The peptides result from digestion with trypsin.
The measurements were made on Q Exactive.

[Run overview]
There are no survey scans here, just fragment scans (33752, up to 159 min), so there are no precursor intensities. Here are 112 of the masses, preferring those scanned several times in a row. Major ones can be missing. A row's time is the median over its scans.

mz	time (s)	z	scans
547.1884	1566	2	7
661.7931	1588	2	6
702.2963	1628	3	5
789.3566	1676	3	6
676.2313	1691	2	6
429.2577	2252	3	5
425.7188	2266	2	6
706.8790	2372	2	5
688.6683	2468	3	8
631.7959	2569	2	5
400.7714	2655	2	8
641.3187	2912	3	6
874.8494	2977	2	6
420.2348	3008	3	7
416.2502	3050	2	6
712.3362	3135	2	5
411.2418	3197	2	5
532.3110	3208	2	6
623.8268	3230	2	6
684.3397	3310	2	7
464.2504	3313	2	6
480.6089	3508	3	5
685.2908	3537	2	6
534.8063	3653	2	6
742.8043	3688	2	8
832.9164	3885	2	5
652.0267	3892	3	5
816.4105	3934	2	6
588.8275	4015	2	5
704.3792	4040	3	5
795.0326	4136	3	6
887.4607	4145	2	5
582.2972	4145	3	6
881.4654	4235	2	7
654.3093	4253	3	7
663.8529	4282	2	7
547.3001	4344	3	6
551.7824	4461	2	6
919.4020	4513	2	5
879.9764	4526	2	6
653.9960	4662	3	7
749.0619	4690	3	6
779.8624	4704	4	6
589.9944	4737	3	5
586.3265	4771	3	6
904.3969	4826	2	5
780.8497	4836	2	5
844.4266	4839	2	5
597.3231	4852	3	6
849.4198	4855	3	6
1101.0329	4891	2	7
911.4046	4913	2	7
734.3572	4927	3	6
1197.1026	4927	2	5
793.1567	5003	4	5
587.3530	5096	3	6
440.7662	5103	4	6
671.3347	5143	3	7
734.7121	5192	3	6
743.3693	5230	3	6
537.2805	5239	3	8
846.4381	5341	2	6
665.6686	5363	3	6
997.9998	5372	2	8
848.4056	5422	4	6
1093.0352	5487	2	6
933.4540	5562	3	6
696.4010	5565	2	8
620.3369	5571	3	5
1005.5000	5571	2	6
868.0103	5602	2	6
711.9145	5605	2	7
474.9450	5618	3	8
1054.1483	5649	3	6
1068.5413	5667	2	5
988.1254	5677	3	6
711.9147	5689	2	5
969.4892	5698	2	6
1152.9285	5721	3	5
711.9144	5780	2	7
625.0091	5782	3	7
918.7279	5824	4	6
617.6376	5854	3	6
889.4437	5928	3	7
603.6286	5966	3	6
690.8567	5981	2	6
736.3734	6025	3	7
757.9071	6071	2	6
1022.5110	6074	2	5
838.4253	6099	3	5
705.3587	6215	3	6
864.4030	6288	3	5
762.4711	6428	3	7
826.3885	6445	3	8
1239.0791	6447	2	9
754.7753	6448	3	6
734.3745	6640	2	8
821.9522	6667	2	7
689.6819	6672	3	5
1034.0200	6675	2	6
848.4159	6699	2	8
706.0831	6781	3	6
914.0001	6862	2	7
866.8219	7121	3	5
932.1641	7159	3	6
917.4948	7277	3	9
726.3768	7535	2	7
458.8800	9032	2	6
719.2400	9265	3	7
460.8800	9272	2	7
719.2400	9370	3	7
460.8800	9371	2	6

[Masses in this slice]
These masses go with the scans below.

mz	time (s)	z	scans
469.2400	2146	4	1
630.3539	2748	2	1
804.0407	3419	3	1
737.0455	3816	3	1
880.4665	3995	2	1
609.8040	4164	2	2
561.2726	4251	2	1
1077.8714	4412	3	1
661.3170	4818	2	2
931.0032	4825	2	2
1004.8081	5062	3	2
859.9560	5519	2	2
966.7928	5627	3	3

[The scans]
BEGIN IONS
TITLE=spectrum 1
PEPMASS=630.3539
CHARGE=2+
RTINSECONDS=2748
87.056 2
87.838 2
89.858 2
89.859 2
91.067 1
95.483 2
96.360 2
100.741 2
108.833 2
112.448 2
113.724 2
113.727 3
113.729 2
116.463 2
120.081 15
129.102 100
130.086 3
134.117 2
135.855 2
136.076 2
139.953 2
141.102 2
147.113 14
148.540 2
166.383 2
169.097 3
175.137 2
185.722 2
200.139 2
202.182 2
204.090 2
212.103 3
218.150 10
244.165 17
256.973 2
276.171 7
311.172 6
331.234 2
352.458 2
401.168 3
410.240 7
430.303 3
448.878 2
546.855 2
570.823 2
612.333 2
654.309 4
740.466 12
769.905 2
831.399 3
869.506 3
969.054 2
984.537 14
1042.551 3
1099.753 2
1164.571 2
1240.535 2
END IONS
Best hit: FKDEPNVVIAK
Probability: 0.99
Ion assignments:
y1-H2O 129.102
imm. F 120.081
y9 984.537
y1 147.113
y7 740.466
y2 218.150
int. PNVV 410.240
b2 276.171
int. PNV 311.172
y4 430.303
y8 869.506
b9 1042.551
y1-NH3 130.086
y3 331.234
y2-H2O 200.139
imm. N 87.056

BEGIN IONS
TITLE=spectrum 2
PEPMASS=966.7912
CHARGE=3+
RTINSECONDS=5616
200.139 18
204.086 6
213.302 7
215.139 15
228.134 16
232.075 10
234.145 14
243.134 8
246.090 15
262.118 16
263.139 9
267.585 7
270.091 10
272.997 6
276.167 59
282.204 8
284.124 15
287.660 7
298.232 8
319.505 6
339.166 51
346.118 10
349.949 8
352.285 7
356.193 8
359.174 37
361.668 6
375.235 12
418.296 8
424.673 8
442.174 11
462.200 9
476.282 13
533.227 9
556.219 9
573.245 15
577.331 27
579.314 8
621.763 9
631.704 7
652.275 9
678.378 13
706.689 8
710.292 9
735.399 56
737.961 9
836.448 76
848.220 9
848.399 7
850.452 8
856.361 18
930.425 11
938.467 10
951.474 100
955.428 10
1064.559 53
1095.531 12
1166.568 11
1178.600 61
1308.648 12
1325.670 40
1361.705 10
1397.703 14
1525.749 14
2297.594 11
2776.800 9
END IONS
Best hit: QVQCNPGEVCTTLEAFNLDTGTTTVTR
Probability: 0.99
Ion assignments:
y9 951.474
y8 836.448
y11 1178.600
y2 276.167
y7 735.399
y10 1064.559
b3-NH3 339.166
y12 1325.670
y5 577.331
a2 200.139
b8 856.361
b2 228.134
int. FN 262.118
b5 573.245
int. PGE 284.124
int. TL 215.139
y14 1525.749
y6 678.378
y4 476.282
y12-NH3 1308.648
y3 375.235
b4-NH3 442.174
int. QC 232.075
b9 955.428
int. QCN 346.118
b5-NH3 556.219
b7-NH3 710.292
int. EAFN 462.200
b3 356.193
int. LE 243.134
y24+++ 848.399

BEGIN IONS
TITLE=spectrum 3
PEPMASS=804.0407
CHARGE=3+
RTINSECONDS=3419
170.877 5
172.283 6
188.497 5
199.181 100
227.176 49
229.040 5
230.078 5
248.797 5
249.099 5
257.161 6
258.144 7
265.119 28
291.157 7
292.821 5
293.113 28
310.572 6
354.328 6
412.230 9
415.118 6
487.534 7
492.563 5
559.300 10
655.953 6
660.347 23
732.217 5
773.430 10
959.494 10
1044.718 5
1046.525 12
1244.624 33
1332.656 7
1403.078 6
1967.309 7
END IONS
Best hit: IIYETDDDNSPTSGEITFHQK
Probability: 0.90
Ion assignments:
a2 199.181
b2 227.176
y11 1244.624
int. YE-CO 265.119
int. YE 293.113
y5 660.347
y9 1046.525
y6 773.430
y4 559.300
y8 959.494
y3 412.230
y2-NH3 258.144
y2-H2O 257.161
int. DN 230.078

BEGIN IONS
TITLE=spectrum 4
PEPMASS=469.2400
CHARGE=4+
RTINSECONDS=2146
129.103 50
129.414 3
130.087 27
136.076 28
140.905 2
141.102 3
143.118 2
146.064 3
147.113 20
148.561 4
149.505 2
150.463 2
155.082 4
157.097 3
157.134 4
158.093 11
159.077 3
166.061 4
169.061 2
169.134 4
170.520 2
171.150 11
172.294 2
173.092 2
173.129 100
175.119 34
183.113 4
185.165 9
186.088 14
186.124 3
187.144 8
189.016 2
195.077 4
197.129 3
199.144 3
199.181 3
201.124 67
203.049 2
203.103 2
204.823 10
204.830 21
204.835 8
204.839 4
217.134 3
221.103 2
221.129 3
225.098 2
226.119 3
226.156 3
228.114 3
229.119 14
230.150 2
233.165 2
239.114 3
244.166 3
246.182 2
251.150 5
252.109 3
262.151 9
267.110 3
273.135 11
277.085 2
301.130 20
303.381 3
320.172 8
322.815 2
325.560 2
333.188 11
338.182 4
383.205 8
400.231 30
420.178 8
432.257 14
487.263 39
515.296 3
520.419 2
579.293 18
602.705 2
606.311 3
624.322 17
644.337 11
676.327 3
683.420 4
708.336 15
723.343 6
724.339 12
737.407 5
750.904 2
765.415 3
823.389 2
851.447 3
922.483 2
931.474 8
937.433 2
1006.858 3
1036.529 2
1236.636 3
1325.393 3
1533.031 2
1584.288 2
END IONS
Best hit: SIHYHTVNANLHSPQR
Probability: 0.99
Ion assignments:
a2 173.129
b2 201.124
y4 487.263
y1 175.119
y3 400.231
imm. Y 136.076
int. HY 301.130
y5 624.322
int. NA 186.088
int. HY-CO 273.135
y1-NH3 158.093
y3-NH3 383.205
b3-H2O 320.172
y6 737.407
int. IH 251.150
b2-H2O 183.113
b3 338.182
int. HT 239.114
y11 1236.636
int. PQ 226.119
y5-H2O 606.311
y7 851.447
y8 922.483
y9 1036.529
int. HS 225.098
int. HT-H2O 221.103

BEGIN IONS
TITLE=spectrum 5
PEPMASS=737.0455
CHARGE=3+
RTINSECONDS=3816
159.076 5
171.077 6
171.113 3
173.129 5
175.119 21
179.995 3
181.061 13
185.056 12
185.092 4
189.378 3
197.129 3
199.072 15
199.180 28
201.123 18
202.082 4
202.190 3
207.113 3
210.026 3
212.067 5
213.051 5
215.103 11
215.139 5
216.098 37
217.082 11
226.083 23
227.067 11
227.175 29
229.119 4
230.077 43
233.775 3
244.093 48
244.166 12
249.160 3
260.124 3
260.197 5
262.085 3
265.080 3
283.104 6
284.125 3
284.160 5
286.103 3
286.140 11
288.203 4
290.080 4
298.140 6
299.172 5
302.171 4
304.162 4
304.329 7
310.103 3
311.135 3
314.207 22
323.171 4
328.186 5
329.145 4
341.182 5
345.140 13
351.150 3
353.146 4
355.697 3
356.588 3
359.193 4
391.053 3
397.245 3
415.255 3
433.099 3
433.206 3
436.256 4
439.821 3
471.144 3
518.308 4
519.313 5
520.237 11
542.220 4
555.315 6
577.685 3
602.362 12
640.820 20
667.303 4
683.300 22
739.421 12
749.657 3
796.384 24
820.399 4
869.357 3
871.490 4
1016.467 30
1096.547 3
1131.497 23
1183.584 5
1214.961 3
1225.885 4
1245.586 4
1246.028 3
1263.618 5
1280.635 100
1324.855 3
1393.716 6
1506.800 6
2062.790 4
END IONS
Best hit: NETGTSILIPSNNEHSNILR
Probability: 0.99
Ion assignments:
y11 1280.635
b2 244.093
a2 216.098
b2-H2O 226.083
int. SIL 314.207
y1 175.119
y11++ 640.820
b3 345.140
y6 739.421
y5 602.362
b2-NH3 227.067
y12 1393.716
y13 1506.800
int. TSI-H2O 284.160
y11-NH3 1263.618
y10 1183.584
int. GTSI 359.193
int. PSNNE 542.220
int. TSI 302.171
y2 288.203
y9 1096.547
int. TSIL 415.255
int. TGT 260.124

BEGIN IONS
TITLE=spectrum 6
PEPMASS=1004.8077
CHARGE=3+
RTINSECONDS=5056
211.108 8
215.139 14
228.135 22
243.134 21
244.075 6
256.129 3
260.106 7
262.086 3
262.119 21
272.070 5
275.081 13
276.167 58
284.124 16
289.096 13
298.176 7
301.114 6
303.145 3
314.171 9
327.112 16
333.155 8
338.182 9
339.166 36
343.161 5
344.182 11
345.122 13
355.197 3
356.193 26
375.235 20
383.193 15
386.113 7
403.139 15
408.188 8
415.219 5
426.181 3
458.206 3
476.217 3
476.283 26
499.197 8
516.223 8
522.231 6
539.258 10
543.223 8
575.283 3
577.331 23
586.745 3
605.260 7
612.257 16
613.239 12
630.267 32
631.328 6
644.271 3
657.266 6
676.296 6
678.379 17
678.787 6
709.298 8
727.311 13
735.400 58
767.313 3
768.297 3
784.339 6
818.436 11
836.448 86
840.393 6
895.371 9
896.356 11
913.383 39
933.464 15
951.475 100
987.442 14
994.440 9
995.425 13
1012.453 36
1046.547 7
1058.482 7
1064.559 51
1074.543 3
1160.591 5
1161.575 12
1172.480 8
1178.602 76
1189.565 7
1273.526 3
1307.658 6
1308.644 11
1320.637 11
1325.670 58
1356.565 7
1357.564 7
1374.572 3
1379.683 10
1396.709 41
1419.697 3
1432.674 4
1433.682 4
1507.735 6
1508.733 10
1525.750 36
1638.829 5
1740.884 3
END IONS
Against scan 2, the neutral mass is about 114.05 Da heavier. Recurring here: scan 2's y6, y7, y8, y9, y10, y11, y12 and y14.
Best hit: QVQC[Carbamidomethyl]NPGEVC[Carbamidomethyl]TTLEAFNLDTGTTTVTR
Probability: 0.99
Ion assignments:
y9 951.475
y8 836.448
y11 1178.602
y2 276.167
y7 735.400
y12 1325.670
y10 1064.559
y13 1396.709
b8 913.383
b3-NH3 339.166
y14 1525.750
b9 1012.453
b5 630.267
b3 356.193
y4 476.283
y5 577.331
b2 228.135
int. FN 262.119
int. LE 243.134
y3 375.235
y6 678.379
b5-H2O 612.257
int. PGE 284.124
int. PGEV 383.193
int. QC[Carbamidomethyl]N 403.139
y9-H2O 933.464
int. TL 215.139
int. QC[Carbamidomethyl] 289.096
int. C[Carbamidomethyl]N 275.081
b9-NH3 995.425
b5-NH3 613.239
y11-NH3 1161.575
y12-NH3 1308.644
int. TLE 344.182
b8-NH3 896.356
y8-H2O 818.436
y13-NH3 1379.683
y14-NH3 1508.733
b9-H2O 994.440
b8-H2O 895.371
b3-H2O 338.182
int. LEA 314.171
int. PGEVC[Carbamidomethyl] 543.223
int. AFN 333.155
b10 1172.480
b4 516.223
b4-NH3 499.197
b2-NH3 211.108
int. VC[Carbamidomethyl] 260.106
b12-H2O M+1 1357.564
y10-H2O 1046.547
b12-H2O 1356.565
y12-H2O 1307.658
b7 784.339
y14-H2O 1507.735
int. C[Carbamidomethyl]T-H2O 244.075
y11-H2O 1160.591
int. TLEA 415.219
int. NLD 343.161
y15 1638.829
y26-H2O++ 1433.682
b12 1374.572
b7-NH3 767.313
int. C[Carbamidomethyl]T 262.086
int. PGEVC[Carbamidomethyl]T 644.271
b11 1273.526
int. C[Carbamidomethyl]TTL 476.217

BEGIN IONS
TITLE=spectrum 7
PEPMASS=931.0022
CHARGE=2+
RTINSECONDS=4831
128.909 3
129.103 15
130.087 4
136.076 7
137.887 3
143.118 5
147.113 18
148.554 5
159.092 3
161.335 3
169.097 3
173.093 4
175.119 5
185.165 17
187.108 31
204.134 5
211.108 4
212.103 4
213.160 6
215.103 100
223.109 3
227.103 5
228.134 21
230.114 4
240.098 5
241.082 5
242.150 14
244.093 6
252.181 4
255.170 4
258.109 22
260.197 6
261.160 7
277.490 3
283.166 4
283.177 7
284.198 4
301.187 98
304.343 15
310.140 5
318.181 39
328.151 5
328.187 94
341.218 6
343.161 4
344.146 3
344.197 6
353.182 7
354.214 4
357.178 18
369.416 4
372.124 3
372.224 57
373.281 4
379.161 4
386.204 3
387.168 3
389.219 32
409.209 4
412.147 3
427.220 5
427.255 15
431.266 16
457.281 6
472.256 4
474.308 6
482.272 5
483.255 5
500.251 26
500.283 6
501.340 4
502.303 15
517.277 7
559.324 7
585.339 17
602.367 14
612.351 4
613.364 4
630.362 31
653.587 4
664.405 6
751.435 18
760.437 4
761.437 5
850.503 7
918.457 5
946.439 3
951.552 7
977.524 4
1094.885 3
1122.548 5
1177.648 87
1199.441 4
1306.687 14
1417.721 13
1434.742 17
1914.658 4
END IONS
Best hit: DVLVQEPETVSYQLLK
Probability: 0.99
Ion assignments:
b2 215.103
b3 328.187
y10 1177.648
a2 187.108
y6 751.435
y1 147.113
int. VQE 357.178
y12 1434.742
y1-H2O 129.103
b4 427.255
y11 1306.687
y12-NH3 1417.721
y8 951.552
imm. Y 136.076
y7 850.503
int. LVQ 341.218
y5 664.405
y2 260.197
int. PETV 427.220
int. PET-H2O 310.140
int. PET 328.151
int. SYQ 379.161
y3 373.281
y1-NH3 130.087
y4 501.340

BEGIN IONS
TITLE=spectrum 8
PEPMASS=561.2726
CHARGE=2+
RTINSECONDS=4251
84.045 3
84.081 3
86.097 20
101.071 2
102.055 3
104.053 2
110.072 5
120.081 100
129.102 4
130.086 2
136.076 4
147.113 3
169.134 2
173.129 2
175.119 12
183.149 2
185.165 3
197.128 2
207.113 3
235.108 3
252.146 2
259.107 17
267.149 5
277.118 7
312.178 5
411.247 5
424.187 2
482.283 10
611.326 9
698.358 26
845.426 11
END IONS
Best hit: [Acetyl]-SFFSEAVHR
Probability: 0.99
Ion assignments:
imm. F 120.081
y6 698.358
b2-H2O 259.107
y1 175.119
y7 845.426
y4 482.283
y5 611.326
b2 277.118
imm. H 110.072
y3 411.247
y2 312.178
imm. E-H2O 84.045
int. FS-CO 207.113
a1 102.055
int. FS 235.108
b3 424.187

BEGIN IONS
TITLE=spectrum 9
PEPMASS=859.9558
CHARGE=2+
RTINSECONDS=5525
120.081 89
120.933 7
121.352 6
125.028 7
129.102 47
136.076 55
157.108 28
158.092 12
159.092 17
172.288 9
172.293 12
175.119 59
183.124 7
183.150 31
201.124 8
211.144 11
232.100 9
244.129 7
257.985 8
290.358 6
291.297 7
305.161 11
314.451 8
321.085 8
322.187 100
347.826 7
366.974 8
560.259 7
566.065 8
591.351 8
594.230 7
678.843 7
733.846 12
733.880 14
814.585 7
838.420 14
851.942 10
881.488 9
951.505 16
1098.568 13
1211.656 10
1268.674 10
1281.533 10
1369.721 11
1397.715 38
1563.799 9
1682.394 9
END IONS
Best hit: RAQTAYFIFLGEFR
Probability: 0.99
Ion assignments:
y2 322.187
imm. F 120.081
y1 175.119
imm. Y 136.076
b12 1397.715
y1-H2O 157.108
b8 951.505
b7 838.420
b9 1098.568
y1-NH3 158.092
a12 1369.721
y2-NH3 305.161
b10 1211.656
b11 1268.674
y7 881.488

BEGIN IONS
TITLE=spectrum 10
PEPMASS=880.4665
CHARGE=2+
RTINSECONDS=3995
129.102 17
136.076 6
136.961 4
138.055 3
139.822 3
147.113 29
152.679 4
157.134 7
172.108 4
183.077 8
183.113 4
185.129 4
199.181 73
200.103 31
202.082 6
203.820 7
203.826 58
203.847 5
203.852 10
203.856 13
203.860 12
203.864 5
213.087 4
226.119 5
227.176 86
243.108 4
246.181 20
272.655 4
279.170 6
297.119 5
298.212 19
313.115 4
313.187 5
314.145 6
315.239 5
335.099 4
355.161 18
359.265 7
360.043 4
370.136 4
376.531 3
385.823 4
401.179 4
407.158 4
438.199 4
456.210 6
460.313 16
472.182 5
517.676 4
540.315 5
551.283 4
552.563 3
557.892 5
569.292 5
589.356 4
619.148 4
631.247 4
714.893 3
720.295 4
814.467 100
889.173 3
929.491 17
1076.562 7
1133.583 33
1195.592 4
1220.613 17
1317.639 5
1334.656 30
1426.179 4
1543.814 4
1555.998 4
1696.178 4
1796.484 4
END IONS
Best hit: LLAQNSGFDPQETIVK
Probability: 0.99
Ion assignments:
y7 814.467
b2 227.176
a2 199.181
y10 1133.583
int. AQ 200.103
y12 1334.656
y1 147.113
y2 246.181
b3 298.212
int. PQE 355.161
y1-H2O 129.102
y11 1220.613
y8 929.491
y4 460.313
y9 1076.562
int. LA-CO 157.134
y3 359.265
int. AQN 314.145
int. NS 202.082
int. PQET 456.210
y12-NH3 1317.639
int. PQETI 569.292
b5 540.315
int. LAQ 313.187
int. PQ 226.119
y5 589.356
int. QN 243.108
int. DP 213.087
int. LA 185.129
int. AQ-CO 172.108
int. AQNS 401.179
int. SGFD 407.158

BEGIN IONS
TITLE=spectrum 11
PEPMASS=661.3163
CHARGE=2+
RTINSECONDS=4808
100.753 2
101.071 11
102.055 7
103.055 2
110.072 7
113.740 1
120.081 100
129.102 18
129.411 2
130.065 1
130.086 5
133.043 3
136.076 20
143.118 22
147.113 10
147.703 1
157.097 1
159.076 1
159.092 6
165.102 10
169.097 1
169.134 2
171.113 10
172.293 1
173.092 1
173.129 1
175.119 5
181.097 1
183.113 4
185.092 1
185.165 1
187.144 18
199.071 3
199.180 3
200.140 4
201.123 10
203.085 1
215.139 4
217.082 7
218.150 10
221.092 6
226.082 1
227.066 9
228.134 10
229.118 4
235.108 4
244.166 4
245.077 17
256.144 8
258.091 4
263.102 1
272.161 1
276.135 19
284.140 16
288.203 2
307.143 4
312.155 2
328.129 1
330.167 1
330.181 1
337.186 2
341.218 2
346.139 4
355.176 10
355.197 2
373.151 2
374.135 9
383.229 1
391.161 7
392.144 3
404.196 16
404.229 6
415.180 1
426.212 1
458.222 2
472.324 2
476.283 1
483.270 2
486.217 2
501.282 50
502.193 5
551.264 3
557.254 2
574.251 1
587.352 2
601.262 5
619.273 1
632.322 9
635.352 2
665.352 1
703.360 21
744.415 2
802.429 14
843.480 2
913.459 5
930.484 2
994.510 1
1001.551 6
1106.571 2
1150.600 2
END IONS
Best hit: EDFQVAMPWAK
Probability: 0.75
Ion assignments:
imm. F 120.081
y4 501.282
int. VA-CO 143.118
y6 703.360
int. FQ 276.135
y1-H2O 129.102
b2 245.077
int. PW 284.140
y7 802.429
imm. Q 101.071
y2 218.150
int. QV 228.134
int. VA 171.113
y2-NH3 201.123
y1 147.113
int. PWA 355.176
b3-H2O 374.135
b2-H2O 227.066
y5 632.322
int. PW-CO 256.144
int. DFQ 391.161
a2 217.082
a1 102.055
y3 404.229
imm. W 159.092
y8-NH3 913.459
b5-H2O 601.262
y1-NH3 130.086
b4-H2O 502.193
y2-H2O 200.140
int. DF-CO 235.108
b3 392.144
int. AMPW 486.217
y8 930.484
y4-H2O 483.270
int. AM 203.085
int. DF 263.102
int. MPW 415.180
b5 619.273

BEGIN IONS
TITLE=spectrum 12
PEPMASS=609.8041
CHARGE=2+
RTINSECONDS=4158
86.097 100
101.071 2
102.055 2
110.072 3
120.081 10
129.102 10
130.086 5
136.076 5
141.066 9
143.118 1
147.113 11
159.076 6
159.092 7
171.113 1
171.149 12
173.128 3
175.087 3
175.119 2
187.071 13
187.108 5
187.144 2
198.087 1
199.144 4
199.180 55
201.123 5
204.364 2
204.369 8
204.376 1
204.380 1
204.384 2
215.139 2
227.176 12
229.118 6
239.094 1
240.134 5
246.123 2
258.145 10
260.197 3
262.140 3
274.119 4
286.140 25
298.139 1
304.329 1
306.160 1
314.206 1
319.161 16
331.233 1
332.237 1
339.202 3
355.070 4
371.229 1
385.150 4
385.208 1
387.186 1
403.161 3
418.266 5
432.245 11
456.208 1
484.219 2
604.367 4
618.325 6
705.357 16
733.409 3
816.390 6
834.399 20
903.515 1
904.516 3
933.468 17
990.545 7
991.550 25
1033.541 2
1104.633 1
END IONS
Best hit: ADVVESWIGDK
Probability: 0.99
Ion assignments:
imm. L/I 86.097
b3 286.140
y7 834.399
y8 933.468
y6 705.357
y3 319.161
b2 187.071
int. VV-CO 171.149
y4 432.245
y1 147.113
a3 258.145
y1-H2O 129.102
imm. W 159.092
a2 159.076
y7-H2O 816.390
y5 618.325
int. VE 229.118
y1-NH3 130.086
int. VE-CO 201.123
int. VV 199.144
int. SW 274.119
int. ESW-H2O 385.150
int. ESW 403.161
y2 262.140
imm. E 102.055
int. SW-CO 246.123
int. IG 171.113
int. IG-CO 143.118
b4 385.208

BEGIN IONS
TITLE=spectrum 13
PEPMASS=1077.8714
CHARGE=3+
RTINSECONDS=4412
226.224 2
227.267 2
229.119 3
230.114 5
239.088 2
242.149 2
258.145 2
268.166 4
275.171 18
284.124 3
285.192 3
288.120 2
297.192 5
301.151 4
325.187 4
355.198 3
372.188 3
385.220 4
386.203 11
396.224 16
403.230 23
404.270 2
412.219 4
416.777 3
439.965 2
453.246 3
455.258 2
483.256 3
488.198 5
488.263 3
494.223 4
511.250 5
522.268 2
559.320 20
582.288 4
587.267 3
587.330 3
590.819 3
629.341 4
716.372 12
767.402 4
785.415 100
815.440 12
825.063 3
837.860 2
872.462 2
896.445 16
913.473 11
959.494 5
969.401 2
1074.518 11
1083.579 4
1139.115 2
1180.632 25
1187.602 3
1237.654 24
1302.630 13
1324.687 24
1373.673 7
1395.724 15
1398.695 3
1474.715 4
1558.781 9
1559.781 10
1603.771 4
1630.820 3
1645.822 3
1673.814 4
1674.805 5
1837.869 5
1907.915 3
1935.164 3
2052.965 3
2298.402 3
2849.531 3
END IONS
Best hit: SPFRVEVGSDLDATQAYASGPGLQPEGVQAGK
Probability: 0.99
Ion assignments:
y8 785.415
y12 1180.632
y13 1237.654
y14 1324.687
y4 403.230
y6 559.320
y3 275.171
int. PGLQ 396.224
y9-NH3 896.445
y15 1395.724
b12 1302.630
b6 716.372
b7 815.440
b10 1074.518
y9 913.473
y4-NH3 386.203
y16 M+1 1559.781
y16 1558.781
b13 1373.673
int. TQ 230.114
int. PEGVQ 511.250
b16 M+1 1674.805
b9 959.494
int. ATQ 301.151
y4-H2O 385.220
int. PFRVE 629.341
y11 1083.579
b16 1673.814
y8-H2O 767.402
int. GPGL 325.187
int. PEGVQA 582.288
b14 1474.715
int. PGL 268.166
b18 1907.915
b4 488.263
b11 1187.602
a16 1645.822
b5 587.330
int. PEG 284.124
y12++ 590.819
int. ATQA 372.188
int. VE 229.119
int. DAT 288.120
b8 872.462
y3-NH3 258.145
int. LQ 242.149

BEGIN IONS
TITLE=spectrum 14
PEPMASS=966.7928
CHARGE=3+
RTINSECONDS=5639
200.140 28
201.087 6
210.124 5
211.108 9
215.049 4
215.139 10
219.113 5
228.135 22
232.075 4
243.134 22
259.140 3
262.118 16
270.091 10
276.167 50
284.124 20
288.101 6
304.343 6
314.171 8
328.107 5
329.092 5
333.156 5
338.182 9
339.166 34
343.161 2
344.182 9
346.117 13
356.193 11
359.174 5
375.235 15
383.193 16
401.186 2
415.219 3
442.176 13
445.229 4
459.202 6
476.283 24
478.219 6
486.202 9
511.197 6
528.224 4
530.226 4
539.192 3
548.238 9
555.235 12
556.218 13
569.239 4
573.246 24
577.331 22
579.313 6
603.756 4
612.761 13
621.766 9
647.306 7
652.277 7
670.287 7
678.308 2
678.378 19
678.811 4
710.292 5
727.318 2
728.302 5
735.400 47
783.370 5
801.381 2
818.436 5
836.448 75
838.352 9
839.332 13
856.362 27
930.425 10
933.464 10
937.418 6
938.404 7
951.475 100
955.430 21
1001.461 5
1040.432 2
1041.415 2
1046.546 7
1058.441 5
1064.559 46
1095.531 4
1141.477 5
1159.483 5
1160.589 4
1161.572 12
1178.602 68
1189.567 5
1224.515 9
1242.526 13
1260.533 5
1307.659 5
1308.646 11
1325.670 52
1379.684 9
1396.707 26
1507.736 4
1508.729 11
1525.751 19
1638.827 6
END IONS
Same precursor as scan 2 and at about the same time. Shared peaks include that scan's y6, y7, y8, y9, y10, y11, y12 and y14.
Best hit: QVQCNPGEVCTTLEAFNLDTGTTTVTR
Probability: 0.99
Ion assignments:
y9 951.475
y8 836.448
y11 1178.602
y12 1325.670
y2 276.167
y7 735.400
y10 1064.559
b3-NH3 339.166
a2 200.140
b8 856.362
y13 1396.707
b5 573.246
y4 476.283
b2 228.135
int. LE 243.134
y5 577.331
b9 955.430
int. PGE 284.124
y14 1525.751
y6 678.378
int. FN 262.118
int. PGEV 383.193
y3 375.235
b12-H2O 1242.526
b5-NH3 556.218
b8-NH3 839.332
int. QCN 346.117
b4-NH3 442.176
y11-NH3 1161.572
b5-H2O 555.235
b3 356.193
y12-NH3 1308.646
y14-NH3 1508.729
y9-H2O 933.464
int. TL 215.139
int. TLE 344.182
b3-H2O 338.182
b8-H2O 838.352
int. PGEVC 486.202
b2-NH3 211.108
y13-NH3 1379.684
int. LEA 314.171
b9-NH3 938.404
y10-H2O 1046.546
b4 459.202
b9-H2O 937.418
int. EA 201.087
y15 1638.827
b12 1260.533
y8-H2O 818.436
b2-H2O 210.124
int. AFN 333.156
b11 1159.483
y12-H2O 1307.659
b11-H2O 1141.477
int. AF 219.113
b7-NH3 710.292
b10 1058.441
y11-H2O 1160.589
int. TTLE 445.229
int. QC 232.075
y14-H2O 1507.736
y2-NH3 259.140
int. TLEA 415.219
b7 727.318
int. NLD 343.161
b10-H2O 1040.432
b10-NH3 1041.415

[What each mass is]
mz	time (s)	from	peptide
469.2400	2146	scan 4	SIHYHTVNANLHSPQR
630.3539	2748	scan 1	FKDEPNVVIAK
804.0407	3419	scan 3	IIYETDDDNSPTSGEITFHQK
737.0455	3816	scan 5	NETGTSILIPSNNEHSNILR
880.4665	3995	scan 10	LLAQNSGFDPQETIVK
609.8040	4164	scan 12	ADVVESWIGDK
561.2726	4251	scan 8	[Acetyl]-SFFSEAVHR
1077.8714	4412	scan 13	SPFRVEVGSDLDATQAYASGPGLQPEGVQAGK
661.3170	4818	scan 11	EDFQVAMPWAK (uncertain)
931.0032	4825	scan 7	DVLVQEPETVSYQLLK
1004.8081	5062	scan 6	QVQC[Carbamidomethyl]NPGEVC[Carbamidomethyl]TTLEAFNLDTGTTTVTR
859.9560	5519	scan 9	RAQTAYFIFLGEFR
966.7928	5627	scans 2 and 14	QVQCNPGEVCTTLEAFNLDTGTTTVTR